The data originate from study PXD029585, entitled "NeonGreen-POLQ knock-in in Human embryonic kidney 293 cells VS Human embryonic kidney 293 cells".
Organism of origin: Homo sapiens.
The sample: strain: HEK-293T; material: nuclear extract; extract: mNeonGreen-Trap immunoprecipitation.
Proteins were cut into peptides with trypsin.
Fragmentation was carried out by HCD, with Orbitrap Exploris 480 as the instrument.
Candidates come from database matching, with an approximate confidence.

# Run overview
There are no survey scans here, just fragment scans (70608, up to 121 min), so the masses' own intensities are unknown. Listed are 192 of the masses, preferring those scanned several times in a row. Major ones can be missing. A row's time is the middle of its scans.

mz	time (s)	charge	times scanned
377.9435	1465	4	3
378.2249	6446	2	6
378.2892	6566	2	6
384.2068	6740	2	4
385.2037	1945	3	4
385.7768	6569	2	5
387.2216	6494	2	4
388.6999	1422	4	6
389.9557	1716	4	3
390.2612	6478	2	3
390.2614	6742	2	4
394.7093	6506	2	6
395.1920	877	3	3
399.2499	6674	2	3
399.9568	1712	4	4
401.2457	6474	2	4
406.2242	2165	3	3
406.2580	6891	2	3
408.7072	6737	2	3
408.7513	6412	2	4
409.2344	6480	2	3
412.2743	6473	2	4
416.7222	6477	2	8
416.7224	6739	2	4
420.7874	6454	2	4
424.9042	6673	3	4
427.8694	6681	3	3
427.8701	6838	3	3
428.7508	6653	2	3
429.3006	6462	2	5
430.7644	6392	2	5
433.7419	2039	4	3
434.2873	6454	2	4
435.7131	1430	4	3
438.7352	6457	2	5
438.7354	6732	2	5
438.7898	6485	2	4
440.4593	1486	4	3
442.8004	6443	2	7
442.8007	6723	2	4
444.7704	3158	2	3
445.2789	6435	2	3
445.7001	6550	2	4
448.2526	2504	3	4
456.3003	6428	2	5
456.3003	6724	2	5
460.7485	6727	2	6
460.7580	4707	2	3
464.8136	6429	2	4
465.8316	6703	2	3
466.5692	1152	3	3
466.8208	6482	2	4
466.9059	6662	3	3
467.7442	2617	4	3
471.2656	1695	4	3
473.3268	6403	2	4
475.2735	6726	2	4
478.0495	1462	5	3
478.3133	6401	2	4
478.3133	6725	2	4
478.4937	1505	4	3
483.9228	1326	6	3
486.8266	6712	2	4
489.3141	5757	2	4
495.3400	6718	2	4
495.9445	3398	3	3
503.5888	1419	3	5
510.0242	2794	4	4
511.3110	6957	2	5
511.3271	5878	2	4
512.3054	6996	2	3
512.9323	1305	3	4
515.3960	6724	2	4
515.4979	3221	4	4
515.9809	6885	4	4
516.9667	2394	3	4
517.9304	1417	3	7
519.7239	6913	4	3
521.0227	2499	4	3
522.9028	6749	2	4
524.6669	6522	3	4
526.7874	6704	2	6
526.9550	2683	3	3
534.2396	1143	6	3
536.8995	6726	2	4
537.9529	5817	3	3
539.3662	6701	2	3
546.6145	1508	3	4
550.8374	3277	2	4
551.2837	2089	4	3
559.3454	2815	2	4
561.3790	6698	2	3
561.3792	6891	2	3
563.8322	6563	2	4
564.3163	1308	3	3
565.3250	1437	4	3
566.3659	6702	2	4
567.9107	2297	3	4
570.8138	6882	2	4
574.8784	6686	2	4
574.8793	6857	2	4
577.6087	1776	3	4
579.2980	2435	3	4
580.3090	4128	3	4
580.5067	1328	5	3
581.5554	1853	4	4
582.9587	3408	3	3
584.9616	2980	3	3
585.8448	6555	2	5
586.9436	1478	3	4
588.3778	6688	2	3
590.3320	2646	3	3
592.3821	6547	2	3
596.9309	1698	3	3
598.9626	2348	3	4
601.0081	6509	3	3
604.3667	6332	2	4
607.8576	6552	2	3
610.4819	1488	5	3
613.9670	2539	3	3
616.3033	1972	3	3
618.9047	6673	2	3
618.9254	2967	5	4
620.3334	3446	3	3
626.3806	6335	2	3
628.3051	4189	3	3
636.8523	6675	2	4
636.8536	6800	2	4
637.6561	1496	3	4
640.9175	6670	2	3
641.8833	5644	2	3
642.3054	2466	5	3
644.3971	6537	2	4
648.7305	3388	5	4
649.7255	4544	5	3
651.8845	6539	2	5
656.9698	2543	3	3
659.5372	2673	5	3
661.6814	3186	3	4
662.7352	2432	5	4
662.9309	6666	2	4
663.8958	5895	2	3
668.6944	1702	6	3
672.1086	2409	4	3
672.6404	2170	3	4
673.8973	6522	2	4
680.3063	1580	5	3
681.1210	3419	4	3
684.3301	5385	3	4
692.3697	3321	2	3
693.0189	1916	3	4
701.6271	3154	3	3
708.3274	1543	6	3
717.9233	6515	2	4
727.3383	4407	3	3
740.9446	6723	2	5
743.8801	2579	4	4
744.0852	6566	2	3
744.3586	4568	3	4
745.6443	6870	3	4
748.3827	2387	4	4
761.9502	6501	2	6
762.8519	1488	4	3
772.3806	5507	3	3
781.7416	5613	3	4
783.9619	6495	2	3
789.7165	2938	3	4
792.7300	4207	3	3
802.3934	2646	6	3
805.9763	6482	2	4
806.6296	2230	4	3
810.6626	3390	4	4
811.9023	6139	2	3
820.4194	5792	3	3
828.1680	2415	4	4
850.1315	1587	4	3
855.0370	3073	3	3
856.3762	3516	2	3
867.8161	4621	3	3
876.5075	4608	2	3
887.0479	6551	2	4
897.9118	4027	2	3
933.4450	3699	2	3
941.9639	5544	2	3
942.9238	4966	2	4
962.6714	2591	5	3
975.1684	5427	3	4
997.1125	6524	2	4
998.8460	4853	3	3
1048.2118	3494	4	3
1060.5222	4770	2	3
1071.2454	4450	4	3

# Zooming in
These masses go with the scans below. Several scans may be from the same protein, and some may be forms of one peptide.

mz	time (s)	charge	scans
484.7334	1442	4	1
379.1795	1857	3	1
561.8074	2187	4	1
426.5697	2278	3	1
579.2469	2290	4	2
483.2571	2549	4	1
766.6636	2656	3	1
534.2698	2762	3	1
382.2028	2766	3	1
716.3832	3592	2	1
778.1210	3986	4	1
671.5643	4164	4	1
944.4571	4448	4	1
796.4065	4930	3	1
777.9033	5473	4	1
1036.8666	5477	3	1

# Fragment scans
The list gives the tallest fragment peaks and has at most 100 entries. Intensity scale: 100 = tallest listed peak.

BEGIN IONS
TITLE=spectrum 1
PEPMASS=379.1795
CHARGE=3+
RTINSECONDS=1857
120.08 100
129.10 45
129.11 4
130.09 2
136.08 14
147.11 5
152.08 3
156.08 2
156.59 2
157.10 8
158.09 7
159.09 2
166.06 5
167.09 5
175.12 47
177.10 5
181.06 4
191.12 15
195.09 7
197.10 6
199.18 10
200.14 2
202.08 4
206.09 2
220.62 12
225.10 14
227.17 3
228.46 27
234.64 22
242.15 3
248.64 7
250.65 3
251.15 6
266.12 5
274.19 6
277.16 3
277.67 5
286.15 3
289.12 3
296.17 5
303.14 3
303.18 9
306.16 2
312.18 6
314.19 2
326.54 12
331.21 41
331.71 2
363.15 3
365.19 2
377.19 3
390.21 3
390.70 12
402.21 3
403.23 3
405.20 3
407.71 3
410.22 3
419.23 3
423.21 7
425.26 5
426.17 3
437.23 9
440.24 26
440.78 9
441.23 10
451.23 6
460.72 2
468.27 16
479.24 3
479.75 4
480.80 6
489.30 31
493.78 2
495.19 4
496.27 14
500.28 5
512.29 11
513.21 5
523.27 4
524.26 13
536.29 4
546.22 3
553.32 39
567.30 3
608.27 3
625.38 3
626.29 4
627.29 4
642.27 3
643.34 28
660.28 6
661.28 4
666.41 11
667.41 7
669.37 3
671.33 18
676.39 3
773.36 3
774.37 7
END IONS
Explained peaks: 175.12 -> y1 +R | 312.18 -> y2 +H | 156.59 -> y2^2+ | 425.26 -> y3 +I | 512.29 -> y4 +S | 625.38 -> y5 +I | 451.23 -> y7^2+ +M(ox)E | 158.09 -> y1-NH3 | 419.23 -> y7-CH4SO^2+ | 129.11 -> imm R
ID: M(ox)SM(ox)EISIHR
Estimated confidence: 90%
Protein: Serine/threonine-protein kinase PLK1 (PLK1, P53350)

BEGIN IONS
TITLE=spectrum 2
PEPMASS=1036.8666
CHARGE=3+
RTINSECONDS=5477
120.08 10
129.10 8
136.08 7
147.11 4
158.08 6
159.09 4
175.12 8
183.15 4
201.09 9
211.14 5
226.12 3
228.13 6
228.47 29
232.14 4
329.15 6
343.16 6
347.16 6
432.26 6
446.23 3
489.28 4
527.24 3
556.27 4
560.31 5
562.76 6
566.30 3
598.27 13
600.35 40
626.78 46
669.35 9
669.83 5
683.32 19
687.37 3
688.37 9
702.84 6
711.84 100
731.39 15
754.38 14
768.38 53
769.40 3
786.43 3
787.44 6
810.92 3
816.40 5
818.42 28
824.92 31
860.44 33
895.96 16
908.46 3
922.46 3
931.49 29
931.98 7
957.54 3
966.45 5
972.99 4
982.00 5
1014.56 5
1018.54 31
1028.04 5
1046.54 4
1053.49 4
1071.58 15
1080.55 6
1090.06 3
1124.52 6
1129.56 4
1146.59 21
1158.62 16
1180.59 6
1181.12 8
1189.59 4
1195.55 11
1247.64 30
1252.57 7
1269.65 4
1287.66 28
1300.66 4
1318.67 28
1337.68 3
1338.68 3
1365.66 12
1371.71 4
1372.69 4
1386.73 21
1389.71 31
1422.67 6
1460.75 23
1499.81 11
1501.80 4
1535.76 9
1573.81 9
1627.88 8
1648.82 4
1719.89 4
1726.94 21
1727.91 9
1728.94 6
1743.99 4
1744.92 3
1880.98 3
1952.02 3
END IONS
Explained peaks: 175.12 -> y1 +R | 232.14 -> y2 +G | 432.26 -> y4 +SL | 600.35 -> y6 +PA | 731.39 -> y7 +M | 818.42 -> y8 +S | 931.49 -> y9 +L | 1018.54 -> y10 +S | 1146.59 -> y11 +Q | 1247.64 -> y12 +T | 1318.67 -> y13 +A | 1389.71 -> y14 +A | 1460.75 -> y15 +A | 1573.81 -> y16 +L | 787.44 -> y16^2+ | 957.54 -> y20^2+ | 966.45 -> b9 | 1053.49 -> b10 +S | 527.24 -> b10^2+ | 1124.52 -> b11 +A | 562.76 -> b11^2+ | 1195.55 -> b12 +A | 598.27 -> b12^2+ | 1252.57 -> b13 +G | 626.78 -> b13^2+ | 1365.66 -> b14 +I | 683.32 -> b14^2+ | 1422.67 -> b15 +G | 711.84 -> b15^2+ | 1535.76 -> b16 +L | 768.38 -> b16^2+ | 1648.82 -> b17 +L | 824.92 -> b17^2+ | 1719.89 -> b18 +A | 860.44 -> b18^2+ | 895.96 -> b19^2+ +A | 982.00 -> b21^2+ +AT | 1189.59 -> b25^2+ | 1129.56 -> y11-NH3 | 1300.66 -> y13-H2O | 1371.71 -> y14-H2O | 1372.69 -> y14-NH3 | 1726.94 -> y18-NH3 | 702.84 -> b15-H2O^2+ | 816.40 -> b17-NH3^2+ | 922.46 -> b20-H2O^2+ | 972.99 -> b21-H2O^2+ | 1080.55 -> b23-H2O^2+ | 1180.59 -> b25-H2O^2+ | 228.13 -> int GIG
ID: DSQGHGRDLSAAGIGLLAAATQSLSMPASLGR
Estimated confidence: 99%
Protein: Matrin-3 (MATR3, P43243)

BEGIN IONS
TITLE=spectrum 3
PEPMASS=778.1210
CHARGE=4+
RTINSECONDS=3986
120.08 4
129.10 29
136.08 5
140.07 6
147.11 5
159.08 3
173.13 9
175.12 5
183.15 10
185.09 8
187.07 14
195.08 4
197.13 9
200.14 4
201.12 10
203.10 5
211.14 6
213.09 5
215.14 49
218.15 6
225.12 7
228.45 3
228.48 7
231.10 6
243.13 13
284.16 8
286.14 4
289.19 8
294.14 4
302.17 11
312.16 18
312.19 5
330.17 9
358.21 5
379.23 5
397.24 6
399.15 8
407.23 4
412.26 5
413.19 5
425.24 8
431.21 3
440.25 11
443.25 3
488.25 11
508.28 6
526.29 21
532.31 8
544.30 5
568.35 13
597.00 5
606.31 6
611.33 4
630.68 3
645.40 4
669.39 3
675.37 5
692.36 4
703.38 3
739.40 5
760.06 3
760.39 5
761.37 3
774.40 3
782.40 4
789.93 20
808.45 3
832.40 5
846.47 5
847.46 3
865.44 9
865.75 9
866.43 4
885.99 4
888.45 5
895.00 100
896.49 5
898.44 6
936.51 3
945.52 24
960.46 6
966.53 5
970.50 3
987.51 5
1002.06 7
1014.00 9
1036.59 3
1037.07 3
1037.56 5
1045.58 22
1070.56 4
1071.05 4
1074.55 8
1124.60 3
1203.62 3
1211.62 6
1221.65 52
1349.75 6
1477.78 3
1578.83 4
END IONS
Explained peaks: 175.12 -> y1 +R | 488.25 -> y4 +PSE | 703.38 -> y6 +SK | 774.40 -> y7 +A | 888.45 -> y8 +N | 987.51 -> y9 +V | 1074.55 -> y10 +S | 1211.62 -> y11 +H | 606.31 -> y11^2+ | 847.46 -> y15^2+ | 970.50 -> y17^2+ +DM | 1014.00 -> y18^2+ +S | 1070.56 -> y19^2+ +L | 832.40 -> y22^3+ +DCH | 898.44 -> y24^3+ +VV | 960.46 -> y26^3+ +GE | 231.10 -> b2 +ET | 782.40 -> y14-NH3^2+ | 213.09 -> b2-H2O | 399.15 -> b4-H2O | 203.10 -> a2
ID: ETGEVVDCHLSDMLQQLHSVNASKPSER
Estimated confidence: 90%
Protein: Serine/threonine-protein kinase PLK1 (PLK1, P53350)
Likely co-fragmented peptide: ELSLTPITGAKPSATGYLGSVAAK, 3+, precursor 778.10. Ions: 147.11 -> y1 | 218.15 -> y2 | 243.13 -> b2 | 289.19 -> y3 | 330.17 -> b3 | 443.25 -> b4 | 532.31 -> y6 | 544.30 -> b5 | 645.40 -> y7 | 966.53 -> y10 | 1037.56 -> y11 | 1124.60 -> y12 | 1221.65 -> y13 | 1349.75 -> y14

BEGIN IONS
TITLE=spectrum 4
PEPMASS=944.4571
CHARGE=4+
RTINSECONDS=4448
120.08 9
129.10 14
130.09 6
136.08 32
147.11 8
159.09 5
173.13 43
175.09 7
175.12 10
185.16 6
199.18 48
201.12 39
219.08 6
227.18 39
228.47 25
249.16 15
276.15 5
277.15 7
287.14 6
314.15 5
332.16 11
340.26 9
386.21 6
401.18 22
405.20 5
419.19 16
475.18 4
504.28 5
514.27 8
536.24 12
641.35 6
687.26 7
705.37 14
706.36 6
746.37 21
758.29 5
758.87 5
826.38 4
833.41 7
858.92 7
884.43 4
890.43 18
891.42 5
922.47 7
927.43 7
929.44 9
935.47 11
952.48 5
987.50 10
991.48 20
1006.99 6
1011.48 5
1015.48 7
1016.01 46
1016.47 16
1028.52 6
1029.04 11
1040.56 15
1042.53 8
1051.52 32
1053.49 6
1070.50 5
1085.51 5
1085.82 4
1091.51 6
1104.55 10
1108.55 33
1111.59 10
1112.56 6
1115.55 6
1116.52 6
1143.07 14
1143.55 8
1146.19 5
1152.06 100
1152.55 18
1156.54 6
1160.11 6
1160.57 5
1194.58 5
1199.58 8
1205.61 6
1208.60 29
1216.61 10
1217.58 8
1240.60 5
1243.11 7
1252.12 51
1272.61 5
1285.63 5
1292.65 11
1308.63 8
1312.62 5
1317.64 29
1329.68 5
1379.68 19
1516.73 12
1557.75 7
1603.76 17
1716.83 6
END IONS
Explained peaks: 147.11 -> y1 +K | 705.37 -> y6 | 929.44 -> y8 +SH | 1016.47 -> y9 +S | 1115.55 -> y10 +V | 1216.61 -> y11 +T | 1329.68 -> y12 +L | 1053.49 -> y28^3+ | 1091.51 -> y29^3+ +N | 227.18 -> b2 +LI | 340.26 -> b3 +L | 991.48 -> b9 | 1104.55 -> b10 +L | 129.10 -> y1-H2O | 130.09 -> y1-NH3 | 952.48 -> y9-CH4SO | 1199.58 -> y11-NH3 | 199.18 -> a2 | 136.08 -> imm Y
ID: LILYNDGDSLQYIERDGTESYLTVSSHPNSLM(ox)K
Estimated confidence: 90%
Protein: Serine/threonine-protein kinase PLK1 (PLK1, P53350)

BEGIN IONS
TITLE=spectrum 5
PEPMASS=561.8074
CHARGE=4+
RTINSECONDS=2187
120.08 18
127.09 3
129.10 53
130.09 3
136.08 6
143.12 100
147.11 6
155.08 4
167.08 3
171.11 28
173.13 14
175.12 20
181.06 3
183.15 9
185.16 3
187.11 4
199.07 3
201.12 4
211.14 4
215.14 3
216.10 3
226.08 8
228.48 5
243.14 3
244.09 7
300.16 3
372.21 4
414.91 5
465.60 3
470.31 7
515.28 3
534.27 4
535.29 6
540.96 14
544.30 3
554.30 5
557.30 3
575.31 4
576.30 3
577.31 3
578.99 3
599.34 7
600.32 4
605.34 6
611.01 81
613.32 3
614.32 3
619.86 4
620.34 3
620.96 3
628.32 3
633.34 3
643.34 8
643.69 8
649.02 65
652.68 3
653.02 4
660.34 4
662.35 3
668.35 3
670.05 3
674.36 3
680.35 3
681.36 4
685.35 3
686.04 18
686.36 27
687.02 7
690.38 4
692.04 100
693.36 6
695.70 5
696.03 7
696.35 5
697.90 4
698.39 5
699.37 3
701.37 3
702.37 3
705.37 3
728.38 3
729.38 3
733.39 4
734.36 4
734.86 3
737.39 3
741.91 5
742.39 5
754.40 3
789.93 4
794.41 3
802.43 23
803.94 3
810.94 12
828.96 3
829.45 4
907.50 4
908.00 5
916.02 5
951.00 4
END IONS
Explained peaks: 175.12 -> y1 +R | 470.31 -> y4 +PVV | 697.90 -> y11^2+ | 465.60 -> y11^3+ | 810.94 -> y13^2+ +PE | 540.96 -> y13^3+ | 916.02 -> y15^2+ +PL | 611.01 -> y15^3+ | 649.02 -> y16^3+ +N | 692.04 -> y17^3+ +E | 171.11 -> b2 +GL | 300.16 -> b3 +E | 802.43 -> y13-NH3^2+ | 907.50 -> y15-NH3^2+ | 143.12 -> a2 | 557.30 -> prec-H2O^4+ | 183.15 -> int PL-CO | 211.14 -> int PL | 215.14 -> int LE-CO | 216.10 -> int EN-CO | 226.08 -> int EN-H2O | 243.14 -> int LE | 244.09 -> int EN | 908.00 -> y15-NH3^2+ M+1
ID: GLENPLPERPREKEEPVVR
Estimated confidence: 90%
Protein: Serine/threonine-protein kinase PLK1 (PLK1, P53350)

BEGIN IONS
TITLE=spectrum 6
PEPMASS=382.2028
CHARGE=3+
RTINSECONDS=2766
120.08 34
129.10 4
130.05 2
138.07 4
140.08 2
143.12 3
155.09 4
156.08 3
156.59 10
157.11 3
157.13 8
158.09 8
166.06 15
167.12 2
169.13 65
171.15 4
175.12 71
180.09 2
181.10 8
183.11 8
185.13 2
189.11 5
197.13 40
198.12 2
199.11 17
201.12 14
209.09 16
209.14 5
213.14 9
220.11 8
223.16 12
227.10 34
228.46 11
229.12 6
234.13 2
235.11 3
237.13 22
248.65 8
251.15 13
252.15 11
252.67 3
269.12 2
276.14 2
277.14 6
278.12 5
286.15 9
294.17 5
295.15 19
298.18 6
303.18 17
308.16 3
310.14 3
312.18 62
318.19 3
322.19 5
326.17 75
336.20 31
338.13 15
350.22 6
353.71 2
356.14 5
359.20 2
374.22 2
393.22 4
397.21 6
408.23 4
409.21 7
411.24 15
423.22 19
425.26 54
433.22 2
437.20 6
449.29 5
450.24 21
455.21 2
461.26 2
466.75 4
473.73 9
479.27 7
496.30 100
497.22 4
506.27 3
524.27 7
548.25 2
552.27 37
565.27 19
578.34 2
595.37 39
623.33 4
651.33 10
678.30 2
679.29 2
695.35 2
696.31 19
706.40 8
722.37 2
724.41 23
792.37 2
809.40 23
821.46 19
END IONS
Explained peaks: 175.12 -> y1 +R | 303.18 -> y2 +Q | 450.24 -> y3 +F | 565.27 -> y4 +D | 696.31 -> y5 +M | 809.40 -> y6 +I | 473.73 -> y7^2+ +H | 336.20 -> b3 +VVH | 449.29 -> b4 +I | 695.35 -> b6 +MD | 157.11 -> y1-H2O | 158.09 -> y1-NH3 | 286.15 -> y2-NH3 | 433.22 -> y3-NH3 | 548.25 -> y4-NH3 | 678.30 -> y5-H2O | 679.29 -> y5-NH3 | 792.37 -> y6-NH3 | 318.19 -> b3-H2O | 171.15 -> a2 | 350.22 -> int VHI | 497.22 -> int HIMD | 120.08 -> imm F
ID: VVHIMDFQR
Estimated confidence: 99%
Protein: Matrin-3 (MATR3, P43243)

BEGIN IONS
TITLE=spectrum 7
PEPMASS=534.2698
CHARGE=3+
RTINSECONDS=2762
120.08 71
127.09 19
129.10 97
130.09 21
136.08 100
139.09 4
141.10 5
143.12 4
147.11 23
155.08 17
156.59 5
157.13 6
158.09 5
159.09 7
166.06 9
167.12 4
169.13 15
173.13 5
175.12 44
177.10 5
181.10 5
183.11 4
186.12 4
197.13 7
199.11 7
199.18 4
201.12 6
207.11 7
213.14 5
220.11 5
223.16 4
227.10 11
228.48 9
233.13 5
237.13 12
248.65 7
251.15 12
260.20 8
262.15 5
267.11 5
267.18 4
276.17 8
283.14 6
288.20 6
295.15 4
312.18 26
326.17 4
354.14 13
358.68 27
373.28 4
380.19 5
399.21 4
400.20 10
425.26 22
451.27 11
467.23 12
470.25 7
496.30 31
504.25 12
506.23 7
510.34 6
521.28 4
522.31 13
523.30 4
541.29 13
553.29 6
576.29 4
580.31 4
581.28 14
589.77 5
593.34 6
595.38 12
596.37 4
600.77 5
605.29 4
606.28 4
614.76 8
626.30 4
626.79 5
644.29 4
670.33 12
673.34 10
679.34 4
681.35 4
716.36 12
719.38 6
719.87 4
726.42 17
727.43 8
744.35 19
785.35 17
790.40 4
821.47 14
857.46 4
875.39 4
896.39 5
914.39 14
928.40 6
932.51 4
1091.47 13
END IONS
Explained peaks: 147.11 -> y1 +K | 260.20 -> y2 +L | 373.28 -> y3 +L | 510.34 -> y4 +H | 726.42 -> y6 +SE | 857.46 -> y7 +M | 719.38 -> y11^2+ | 581.28 -> b4 | 744.35 -> b5 +Y | 875.39 -> b6 +M | 1091.47 -> b8 +SE | 614.76 -> b9^2+ +H | 129.10 -> y1-H2O | 130.09 -> y1-NH3 | 283.14 -> a2 | 553.29 -> a4 | 716.36 -> a5 | 354.14 -> int SEH | 380.19 -> int EHL | 467.23 -> int SEHL | 120.08 -> imm F | 136.08 -> imm Y
ID: YFRNYMSEHLLK
Estimated confidence: 99%
Protein: Serine/threonine-protein kinase PLK1 (PLK1, P53350)

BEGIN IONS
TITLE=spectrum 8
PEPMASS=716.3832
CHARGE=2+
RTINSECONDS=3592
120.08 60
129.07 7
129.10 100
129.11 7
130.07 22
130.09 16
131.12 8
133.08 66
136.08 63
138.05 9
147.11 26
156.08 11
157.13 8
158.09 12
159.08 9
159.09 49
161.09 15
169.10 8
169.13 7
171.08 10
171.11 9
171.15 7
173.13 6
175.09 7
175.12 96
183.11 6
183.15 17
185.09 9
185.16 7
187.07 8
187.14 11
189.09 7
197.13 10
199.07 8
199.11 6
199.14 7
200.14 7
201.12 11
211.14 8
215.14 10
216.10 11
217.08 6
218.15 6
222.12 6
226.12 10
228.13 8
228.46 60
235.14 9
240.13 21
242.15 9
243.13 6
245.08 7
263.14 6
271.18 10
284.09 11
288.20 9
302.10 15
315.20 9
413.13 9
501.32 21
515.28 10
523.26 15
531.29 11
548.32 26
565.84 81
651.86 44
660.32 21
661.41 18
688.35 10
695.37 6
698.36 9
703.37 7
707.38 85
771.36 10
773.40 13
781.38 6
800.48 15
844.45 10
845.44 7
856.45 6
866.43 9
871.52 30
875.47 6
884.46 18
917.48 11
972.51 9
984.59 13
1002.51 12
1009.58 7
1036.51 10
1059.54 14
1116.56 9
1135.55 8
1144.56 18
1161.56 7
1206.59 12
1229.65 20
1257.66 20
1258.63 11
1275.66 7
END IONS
Explained peaks: 175.12 -> y1 +R | 288.20 -> y2 +L | 548.32 -> y4 +PY | 661.41 -> y5 +L | 501.32 -> y8^2+ +LAR | 565.84 -> y9^2+ +E | 651.86 -> y11^2+ +GD | 187.07 -> b2 +EG | 302.10 -> b3 +D | 771.36 -> b7 | 884.46 -> b8 +L | 1144.56 -> b10 +PY | 1257.66 -> b11 +L | 158.09 -> y1-NH3 | 271.18 -> y2-NH3 | 531.29 -> y4-NH3 | 800.48 -> y6-NH3 | 871.52 -> y7-NH3 | 984.59 -> y8-NH3 | 284.09 -> b3-H2O | 413.13 -> b4-H2O | 866.43 -> b8-H2O | 159.08 -> a2 | 856.45 -> a8 | 1229.65 -> a11 | 707.38 -> prec-H2O^2+ | 129.11 -> imm R | 136.08 -> imm Y
ID: EGDELARLPYLR
Estimated confidence: 99%
Protein: Serine/threonine-protein kinase PLK1 (PLK1, P53350)

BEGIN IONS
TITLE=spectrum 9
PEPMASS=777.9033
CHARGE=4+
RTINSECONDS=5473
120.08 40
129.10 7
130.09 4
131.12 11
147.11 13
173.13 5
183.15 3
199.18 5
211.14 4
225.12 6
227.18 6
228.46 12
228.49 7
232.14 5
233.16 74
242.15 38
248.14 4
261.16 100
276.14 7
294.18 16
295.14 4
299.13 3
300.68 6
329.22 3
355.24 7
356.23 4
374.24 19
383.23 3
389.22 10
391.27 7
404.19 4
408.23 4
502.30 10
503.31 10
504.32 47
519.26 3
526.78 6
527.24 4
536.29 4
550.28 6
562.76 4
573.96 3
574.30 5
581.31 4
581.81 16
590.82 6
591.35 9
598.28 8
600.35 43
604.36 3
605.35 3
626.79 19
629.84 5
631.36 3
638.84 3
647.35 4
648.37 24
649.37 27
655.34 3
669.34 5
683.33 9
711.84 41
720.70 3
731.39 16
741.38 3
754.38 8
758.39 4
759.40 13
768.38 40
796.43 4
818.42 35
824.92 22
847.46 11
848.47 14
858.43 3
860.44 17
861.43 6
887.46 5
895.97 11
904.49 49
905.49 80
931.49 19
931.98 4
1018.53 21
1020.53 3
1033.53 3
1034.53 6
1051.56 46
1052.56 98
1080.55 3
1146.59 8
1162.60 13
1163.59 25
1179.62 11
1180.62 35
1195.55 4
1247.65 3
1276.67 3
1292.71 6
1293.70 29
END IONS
The same neutral mass as scan 2, in a different charge state and at about the same time. The peaks in common include scan 2's y2, y6, y7, y8, y9, y10, y11 and y12.
Explained peaks: 232.14 -> y2 +GR | 600.35 -> y6 | 300.68 -> y6^2+ | 731.39 -> y7 +M | 818.42 -> y8 +S | 931.49 -> y9 +L | 1018.53 -> y10 +S | 1146.59 -> y11 +Q | 1247.65 -> y12 +T | 1292.71 -> y27^2+ | 527.24 -> b10^2+ | 562.76 -> b11^2+ +A | 1195.55 -> b12 +A | 598.28 -> b12^2+ | 626.79 -> b13^2+ +G | 683.33 -> b14^2+ +I | 711.84 -> b15^2+ +G | 768.38 -> b16^2+ +L | 824.92 -> b17^2+ +L | 550.28 -> b17^3+ | 860.44 -> b18^2+ +A | 573.96 -> b18^3+ | 895.97 -> b19^2+ +A | 1080.55 -> b23-H2O^2+ | 1180.62 -> b25-H2O^2+ | 242.15 -> int AGI | 355.24 -> int GLLA | 574.30 -> b18^3+ M+1
ID: DSQGHGRDLSAAGIGLLAAATQSLSMPASLGR
Estimated confidence: 99%
Protein: Matrin-3 (MATR3, P43243)

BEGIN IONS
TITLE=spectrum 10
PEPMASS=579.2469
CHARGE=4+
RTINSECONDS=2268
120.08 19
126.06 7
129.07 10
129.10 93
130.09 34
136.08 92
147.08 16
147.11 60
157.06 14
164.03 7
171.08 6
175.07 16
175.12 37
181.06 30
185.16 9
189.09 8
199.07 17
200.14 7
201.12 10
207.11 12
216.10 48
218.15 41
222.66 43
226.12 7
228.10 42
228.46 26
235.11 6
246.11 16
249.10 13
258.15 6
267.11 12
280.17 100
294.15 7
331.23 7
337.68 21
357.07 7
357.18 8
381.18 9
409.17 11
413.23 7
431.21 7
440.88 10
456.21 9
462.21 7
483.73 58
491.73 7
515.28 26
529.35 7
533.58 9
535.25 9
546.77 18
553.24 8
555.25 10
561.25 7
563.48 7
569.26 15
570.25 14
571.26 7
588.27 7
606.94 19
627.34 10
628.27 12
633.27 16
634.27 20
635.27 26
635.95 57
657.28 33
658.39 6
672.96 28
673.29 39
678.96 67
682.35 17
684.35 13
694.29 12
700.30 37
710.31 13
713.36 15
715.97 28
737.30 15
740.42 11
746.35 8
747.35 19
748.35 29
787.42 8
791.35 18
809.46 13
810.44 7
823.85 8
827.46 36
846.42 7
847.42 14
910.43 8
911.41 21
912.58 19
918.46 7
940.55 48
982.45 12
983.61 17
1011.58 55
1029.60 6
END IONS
Explained peaks: 175.12 -> y1 +R | 222.66 -> y3^2+ +RL | 280.17 -> y4^2+ +D | 337.68 -> y5^2+ +D | 483.73 -> y7^2+ +YE | 462.21 -> y10^3+ +RM(ox)D | 628.27 -> y14^3+ | 657.28 -> y15^3+ +S | 700.30 -> y16^3+ +E | 216.10 -> b2 +SQ | 199.07 -> b2-NH3 | 136.08 -> imm Y
ID: SQESGYYDRM(ox)DYEDDRLR
Estimated confidence: 99%
Protein: Matrin-3 (MATR3, P43243)

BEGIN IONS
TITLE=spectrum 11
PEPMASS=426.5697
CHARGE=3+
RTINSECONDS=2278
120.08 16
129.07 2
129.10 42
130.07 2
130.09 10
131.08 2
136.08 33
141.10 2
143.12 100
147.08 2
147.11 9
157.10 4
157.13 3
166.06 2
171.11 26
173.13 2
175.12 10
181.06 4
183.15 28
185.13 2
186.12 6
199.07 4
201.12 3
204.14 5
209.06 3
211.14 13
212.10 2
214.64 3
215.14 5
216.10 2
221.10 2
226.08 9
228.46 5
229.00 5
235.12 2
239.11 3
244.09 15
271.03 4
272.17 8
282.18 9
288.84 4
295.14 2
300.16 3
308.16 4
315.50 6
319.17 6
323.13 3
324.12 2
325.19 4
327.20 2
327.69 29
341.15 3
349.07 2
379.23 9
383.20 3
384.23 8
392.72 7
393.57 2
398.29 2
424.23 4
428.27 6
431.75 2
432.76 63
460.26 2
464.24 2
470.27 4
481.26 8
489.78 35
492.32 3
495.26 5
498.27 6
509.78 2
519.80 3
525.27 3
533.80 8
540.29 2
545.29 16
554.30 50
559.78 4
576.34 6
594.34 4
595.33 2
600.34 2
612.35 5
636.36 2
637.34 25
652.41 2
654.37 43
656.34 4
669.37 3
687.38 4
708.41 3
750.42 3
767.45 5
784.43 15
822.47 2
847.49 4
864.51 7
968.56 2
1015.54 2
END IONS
Against scan 5, the neutral mass is about 966.51 Da lighter. The peaks in common include scan 5's b2, b3 and y1. Moved by the same mass, divided by the ion's charge: scan 5's y11^2+ to 214.64 (y3^2+ here), y13^2+ to 327.69 (y5^2+ here), y15^2+ to 432.76 (y7^2+ here).
Explained peaks: 175.12 -> y1 +R | 272.17 -> y2 +P | 428.27 -> y3 +R | 214.64 -> y3^2+ | 654.37 -> y5 +PE | 327.69 -> y5^2+ | 767.45 -> y6 +L | 384.23 -> y6^2+ | 864.51 -> y7 +P | 432.76 -> y7^2+ | 489.78 -> y8^2+ +N | 554.30 -> y9^2+ +E | 171.11 -> b2 +GL | 300.16 -> b3 +E | 540.29 -> y4-NH3 | 636.36 -> y5-H2O | 637.34 -> y5-NH3 | 319.17 -> y5-NH3^2+ | 750.42 -> y6-NH3 | 481.26 -> y8-NH3^2+ | 545.29 -> y9-H2O^2+ | 495.26 -> b9-NH3^2+ | 143.12 -> a2 | 183.15 -> int PL-CO | 211.14 -> int PL | 212.10 -> int NP | 216.10 -> int EN-CO | 226.08 -> int EN-H2O | 244.09 -> int EN | 323.13 -> int ENP-H2O | 325.19 -> int NPL | 341.15 -> int ENP | 383.20 -> int PER
ID: GLENPLPERPR
Estimated confidence: 99%
Protein: Serine/threonine-protein kinase PLK1 (PLK1, P53350)

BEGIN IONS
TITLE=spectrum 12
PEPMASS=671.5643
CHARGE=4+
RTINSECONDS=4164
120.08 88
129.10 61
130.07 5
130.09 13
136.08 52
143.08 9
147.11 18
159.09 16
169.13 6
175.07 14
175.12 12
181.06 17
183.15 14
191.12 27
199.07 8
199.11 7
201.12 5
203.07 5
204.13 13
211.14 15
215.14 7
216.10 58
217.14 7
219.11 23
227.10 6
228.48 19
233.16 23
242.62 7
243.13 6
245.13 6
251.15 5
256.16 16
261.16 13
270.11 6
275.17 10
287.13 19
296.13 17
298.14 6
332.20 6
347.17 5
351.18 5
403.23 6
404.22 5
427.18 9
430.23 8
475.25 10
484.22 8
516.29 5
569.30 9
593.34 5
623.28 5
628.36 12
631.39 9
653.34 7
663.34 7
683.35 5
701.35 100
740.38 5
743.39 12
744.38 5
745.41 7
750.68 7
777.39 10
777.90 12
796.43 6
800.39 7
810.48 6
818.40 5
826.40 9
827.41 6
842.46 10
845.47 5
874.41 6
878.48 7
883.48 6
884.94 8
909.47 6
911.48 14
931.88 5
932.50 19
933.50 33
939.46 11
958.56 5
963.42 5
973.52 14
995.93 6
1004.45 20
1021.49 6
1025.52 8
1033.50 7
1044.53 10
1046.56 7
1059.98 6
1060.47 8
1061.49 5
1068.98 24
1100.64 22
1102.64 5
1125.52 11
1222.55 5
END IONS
Explained peaks: 147.11 -> y1 +K | 628.36 -> y5 | 743.39 -> y6 +D | 842.46 -> y7 +V | 1044.53 -> y9 +AM | 874.41 -> y15^2+ | 1004.45 -> y17^2+ +ME | 1068.98 -> y18^2+ +E | 1125.52 -> y19^2+ +I | 750.68 -> y19^3+ | 216.10 -> b2 +SQ | 287.13 -> b3 +A | 129.10 -> y1-H2O | 130.09 -> y1-NH3 | 1059.98 -> y18-H2O^2+ | 1060.47 -> y18-NH3^2+ | 199.07 -> b2-NH3 | 270.11 -> b3-NH3 | 332.20 -> int AFI | 347.17 -> int QAF | 120.08 -> imm F
ID: SQAFIEMETREDAMAMVDHCLKK
Estimated confidence: 99%
Protein: Matrin-3 (MATR3, P43243)
Likely co-fragmented peptide: AALFLQTLKNPLPEAEAGK, 3+, precursor 671.05. Ions: 143.08 -> b2 | 204.13 -> y2 | 256.16 -> b3 | 275.17 -> y3 | 403.23 -> b4 | 475.25 -> y5 | 701.35 -> y7 | 911.48 -> y9 | 1025.52 -> y10 | 1100.64 -> b10

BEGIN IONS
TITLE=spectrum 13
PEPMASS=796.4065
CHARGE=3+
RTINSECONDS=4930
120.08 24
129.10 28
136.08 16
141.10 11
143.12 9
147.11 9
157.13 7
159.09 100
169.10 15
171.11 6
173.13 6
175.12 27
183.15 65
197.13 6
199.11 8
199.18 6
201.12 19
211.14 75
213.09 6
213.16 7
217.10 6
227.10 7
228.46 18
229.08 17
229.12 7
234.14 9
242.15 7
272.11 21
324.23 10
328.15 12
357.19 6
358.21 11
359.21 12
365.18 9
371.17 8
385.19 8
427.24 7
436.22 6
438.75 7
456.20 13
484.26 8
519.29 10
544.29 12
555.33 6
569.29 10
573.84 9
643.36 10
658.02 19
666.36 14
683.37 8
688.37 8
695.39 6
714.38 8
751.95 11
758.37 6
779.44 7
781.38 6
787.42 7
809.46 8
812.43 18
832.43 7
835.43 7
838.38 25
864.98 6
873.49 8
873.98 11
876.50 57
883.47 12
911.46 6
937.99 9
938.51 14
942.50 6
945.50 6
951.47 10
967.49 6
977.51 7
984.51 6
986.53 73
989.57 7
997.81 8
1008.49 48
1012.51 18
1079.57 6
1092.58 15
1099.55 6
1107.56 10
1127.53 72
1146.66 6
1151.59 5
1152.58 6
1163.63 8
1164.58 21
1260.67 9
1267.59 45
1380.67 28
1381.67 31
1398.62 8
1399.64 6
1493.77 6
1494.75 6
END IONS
Explained peaks: 147.11 -> y1 +K | 234.14 -> y2 +S | 519.29 -> y4 +WV | 666.36 -> y5 +F | 779.44 -> y6 +I | 876.50 -> y7 +P | 438.75 -> y7^2+ | 989.57 -> y8 +I | 1092.58 -> y9 +C | 1163.63 -> y10 +A | 1260.67 -> y11 +P | 688.37 -> y12^2+ +D | 171.11 -> b2 +GL | 683.37 -> b6 | 812.43 -> b7 +E | 883.47 -> b8 +A | 1012.51 -> b9 +E | 1127.53 -> b10 +D | 1398.62 -> b13 +PAC | 129.10 -> y1-H2O | 143.12 -> a2 | 984.51 -> a9 | 272.11 -> int PAC | 324.23 -> int IPI | 358.21 -> int PIF | 385.19 -> int PACI | 427.24 -> int CIPI | 544.29 -> int PIFW | 643.36 -> int PIFWV | 120.08 -> imm F | 159.09 -> imm W
ID: GLVRQEEAEDPACIPIFWVSK
Estimated confidence: 99%
Protein: Serine/threonine-protein kinase PLK1 (PLK1, P53350)

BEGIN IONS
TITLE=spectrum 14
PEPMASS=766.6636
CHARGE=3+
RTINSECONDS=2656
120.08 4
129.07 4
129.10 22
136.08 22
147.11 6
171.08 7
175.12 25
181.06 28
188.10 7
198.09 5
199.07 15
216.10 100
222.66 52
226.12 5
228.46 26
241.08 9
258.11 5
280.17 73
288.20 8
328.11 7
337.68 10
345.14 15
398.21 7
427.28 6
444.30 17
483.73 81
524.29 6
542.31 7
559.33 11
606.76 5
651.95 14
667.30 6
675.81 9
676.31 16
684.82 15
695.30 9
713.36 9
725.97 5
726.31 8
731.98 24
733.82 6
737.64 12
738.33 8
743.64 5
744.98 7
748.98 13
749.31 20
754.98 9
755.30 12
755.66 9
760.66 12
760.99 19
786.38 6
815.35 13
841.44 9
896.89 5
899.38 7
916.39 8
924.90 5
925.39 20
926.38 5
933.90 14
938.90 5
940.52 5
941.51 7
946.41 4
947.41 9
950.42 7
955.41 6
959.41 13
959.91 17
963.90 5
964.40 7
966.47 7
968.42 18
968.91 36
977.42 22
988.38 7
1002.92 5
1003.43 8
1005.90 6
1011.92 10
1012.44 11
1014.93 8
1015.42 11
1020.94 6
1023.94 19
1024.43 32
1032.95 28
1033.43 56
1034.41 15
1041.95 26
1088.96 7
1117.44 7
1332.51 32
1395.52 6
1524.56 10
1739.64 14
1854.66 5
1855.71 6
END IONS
Against scan 10, this peptide measures about 15.99 Da lighter. Shared peaks include that scan's b2, y1, y3^2+, y4^2+, y5^2+ and y7^2+. Moved by the same mass, divided by the ion's charge: scan 10's y15^3+ to 651.95.
Explained peaks: 175.12 -> y1 +R | 288.20 -> y2 +L | 444.30 -> y3 +R | 222.66 -> y3^2+ | 559.33 -> y4 +D | 280.17 -> y4^2+ | 337.68 -> y5^2+ +D | 966.47 -> y7 +YE | 483.73 -> y7^2+ | 606.76 -> y9^2+ +MD | 684.82 -> y10^2+ +R | 933.90 -> y14^2+ | 977.42 -> y15^2+ +S | 651.95 -> y15^3+ | 1041.95 -> y16^2+ +E | 216.10 -> b2 +SQ | 345.14 -> b3 +E | 1332.51 -> b11 | 1739.64 -> b14 +YED | 1854.66 -> b15 +D | 1005.90 -> b16^2+ +R | 427.28 -> y3-NH3 | 542.31 -> y4-NH3 | 786.38 -> y6-NH3 | 675.81 -> y10-H2O^2+ | 676.31 -> y10-NH3^2+ | 733.82 -> y11-NH3^2+ | 815.35 -> y12-NH3^2+ | 924.90 -> y14-H2O^2+ | 925.39 -> y14-NH3^2+ | 968.42 -> y15-H2O^2+ | 968.91 -> y15-NH3^2+ | 1032.95 -> y16-H2O^2+ | 1033.43 -> y16-NH3^2+ | 198.09 -> b2-H2O | 199.07 -> b2-NH3 | 328.11 -> b3-NH3 | 188.10 -> a2 | 760.66 -> prec-H2O^3+ | 760.99 -> prec-NH3^3+ | 258.11 -> int QE | 136.08 -> imm Y
ID: SQESGYYDRMDYEDDRLR
Estimated confidence: 99%
Protein: Matrin-3 (MATR3, P43243)

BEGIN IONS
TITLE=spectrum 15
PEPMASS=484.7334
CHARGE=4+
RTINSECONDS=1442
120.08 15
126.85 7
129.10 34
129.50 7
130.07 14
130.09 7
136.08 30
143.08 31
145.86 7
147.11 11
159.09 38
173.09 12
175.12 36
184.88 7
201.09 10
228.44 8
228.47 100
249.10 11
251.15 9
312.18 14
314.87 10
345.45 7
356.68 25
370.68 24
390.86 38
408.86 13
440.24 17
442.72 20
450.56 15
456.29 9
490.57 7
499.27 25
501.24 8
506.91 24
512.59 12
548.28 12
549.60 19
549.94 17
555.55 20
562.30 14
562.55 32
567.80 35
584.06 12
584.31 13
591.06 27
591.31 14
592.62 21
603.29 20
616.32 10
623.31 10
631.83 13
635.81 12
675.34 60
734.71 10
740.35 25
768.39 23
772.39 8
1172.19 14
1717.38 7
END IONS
Explained peaks: 175.12 -> y1 +R | 442.72 -> y8^2+ | 499.27 -> y9^2+ +I | 567.80 -> y10^2+ +H | 631.83 -> y11^2+ +Q | 675.34 -> y12^2+ +S | 450.56 -> y12^3+ | 768.39 -> y13^2+ +W | 512.59 -> y13^3+ | 143.08 -> b2 +AA | 623.31 -> y11-NH3^2+ | 159.09 -> imm W
ID: AAEEWSQHINGASHSRR
Estimated confidence: 99%
Protein: a variant or close relative of Matrin-3 (MATR3, P43243)

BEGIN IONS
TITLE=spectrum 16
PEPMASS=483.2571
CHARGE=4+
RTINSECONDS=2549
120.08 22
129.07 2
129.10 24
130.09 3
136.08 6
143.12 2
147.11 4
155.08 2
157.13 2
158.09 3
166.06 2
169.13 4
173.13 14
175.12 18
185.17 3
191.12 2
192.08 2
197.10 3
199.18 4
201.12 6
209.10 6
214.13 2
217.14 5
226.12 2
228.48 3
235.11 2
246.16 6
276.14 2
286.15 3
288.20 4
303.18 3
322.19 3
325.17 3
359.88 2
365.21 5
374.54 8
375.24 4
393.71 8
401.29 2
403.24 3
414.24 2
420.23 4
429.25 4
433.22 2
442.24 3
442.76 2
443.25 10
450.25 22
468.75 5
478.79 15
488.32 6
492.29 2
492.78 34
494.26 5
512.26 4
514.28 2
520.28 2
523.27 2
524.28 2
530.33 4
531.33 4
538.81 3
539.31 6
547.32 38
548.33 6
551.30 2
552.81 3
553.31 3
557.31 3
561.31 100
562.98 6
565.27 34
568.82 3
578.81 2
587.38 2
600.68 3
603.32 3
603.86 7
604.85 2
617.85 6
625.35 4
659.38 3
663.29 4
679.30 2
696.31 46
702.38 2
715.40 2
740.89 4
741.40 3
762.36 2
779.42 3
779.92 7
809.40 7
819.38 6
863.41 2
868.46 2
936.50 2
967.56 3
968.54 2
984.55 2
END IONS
Against scan 6, the neutral mass is about 785.41 Da heavier. The peaks in common include that scan's y1, y2, y3, y4, y5 and y6.
Explained peaks: 175.12 -> y1 +R | 303.18 -> y2 +Q | 450.25 -> y3 +F | 565.27 -> y4 +D | 696.31 -> y5 +M | 809.40 -> y6 +I | 523.27 -> y8^2+ +VH | 214.13 -> b2 +GR | 442.24 -> b4 +VE | 393.71 -> b7^2+ +TSR | 443.25 -> b8^2+ +V | 984.55 -> b9 +V | 492.78 -> b9^2+ | 561.31 -> b10^2+ +H | 374.54 -> b10^3+ | 617.85 -> b11^2+ +I | 740.89 -> b13^2+ +MD | 494.26 -> b13^3+ | 158.09 -> y1-NH3 | 286.15 -> y2-NH3 | 433.22 -> y3-NH3 | 197.10 -> b2-NH3 | 868.46 -> b8-NH3 | 276.14 -> int FQ | 120.08 -> imm F
ID: GRVETSRVVHIMDFQR
Estimated confidence: 99%
Protein: Matrin-3 (MATR3, P43243)

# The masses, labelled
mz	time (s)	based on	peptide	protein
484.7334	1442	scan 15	AAEEWSQHINGASHSRR	a variant or close relative of MATR3
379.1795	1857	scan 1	M(ox)SM(ox)EISIHR	PLK1
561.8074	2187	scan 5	GLENPLPERPREKEEPVVR	PLK1
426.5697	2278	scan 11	GLENPLPERPR	PLK1
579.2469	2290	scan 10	SQESGYYDRM(ox)DYEDDRLR	MATR3
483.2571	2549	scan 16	GRVETSRVVHIMDFQR	MATR3
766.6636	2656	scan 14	SQESGYYDRMDYEDDRLR	MATR3
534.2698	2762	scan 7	YFRNYMSEHLLK	PLK1
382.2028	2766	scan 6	VVHIMDFQR	MATR3
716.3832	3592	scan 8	EGDELARLPYLR	PLK1
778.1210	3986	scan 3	ETGEVVDCHLSDMLQQLHSVNASKPSER	PLK1
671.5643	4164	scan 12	SQAFIEMETREDAMAMVDHCLKK	MATR3
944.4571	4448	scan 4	LILYNDGDSLQYIERDGTESYLTVSSHPNSLM(ox)K	PLK1
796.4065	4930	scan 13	GLVRQEEAEDPACIPIFWVSK	PLK1
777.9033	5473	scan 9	DSQGHGRDLSAAGIGLLAAATQSLSMPASLGR	MATR3
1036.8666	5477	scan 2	DSQGHGRDLSAAGIGLLAAATQSLSMPASLGR	MATR3

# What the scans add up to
- Scans 1, 3, 4, 5, 7, 8, 11 and 13: 8 peptides of Serine/threonine-protein kinase PLK1 (PLK1, P53350). These scans cover residues 98-106, 346-413, 442-474, 481-492 and 501-512 of its 603 residues.
- Scans 2, 6, 9, 10, 12, 14, 15 and 16: 6 peptides of Matrin-3 (MATR3, P43243) or of its close relatives.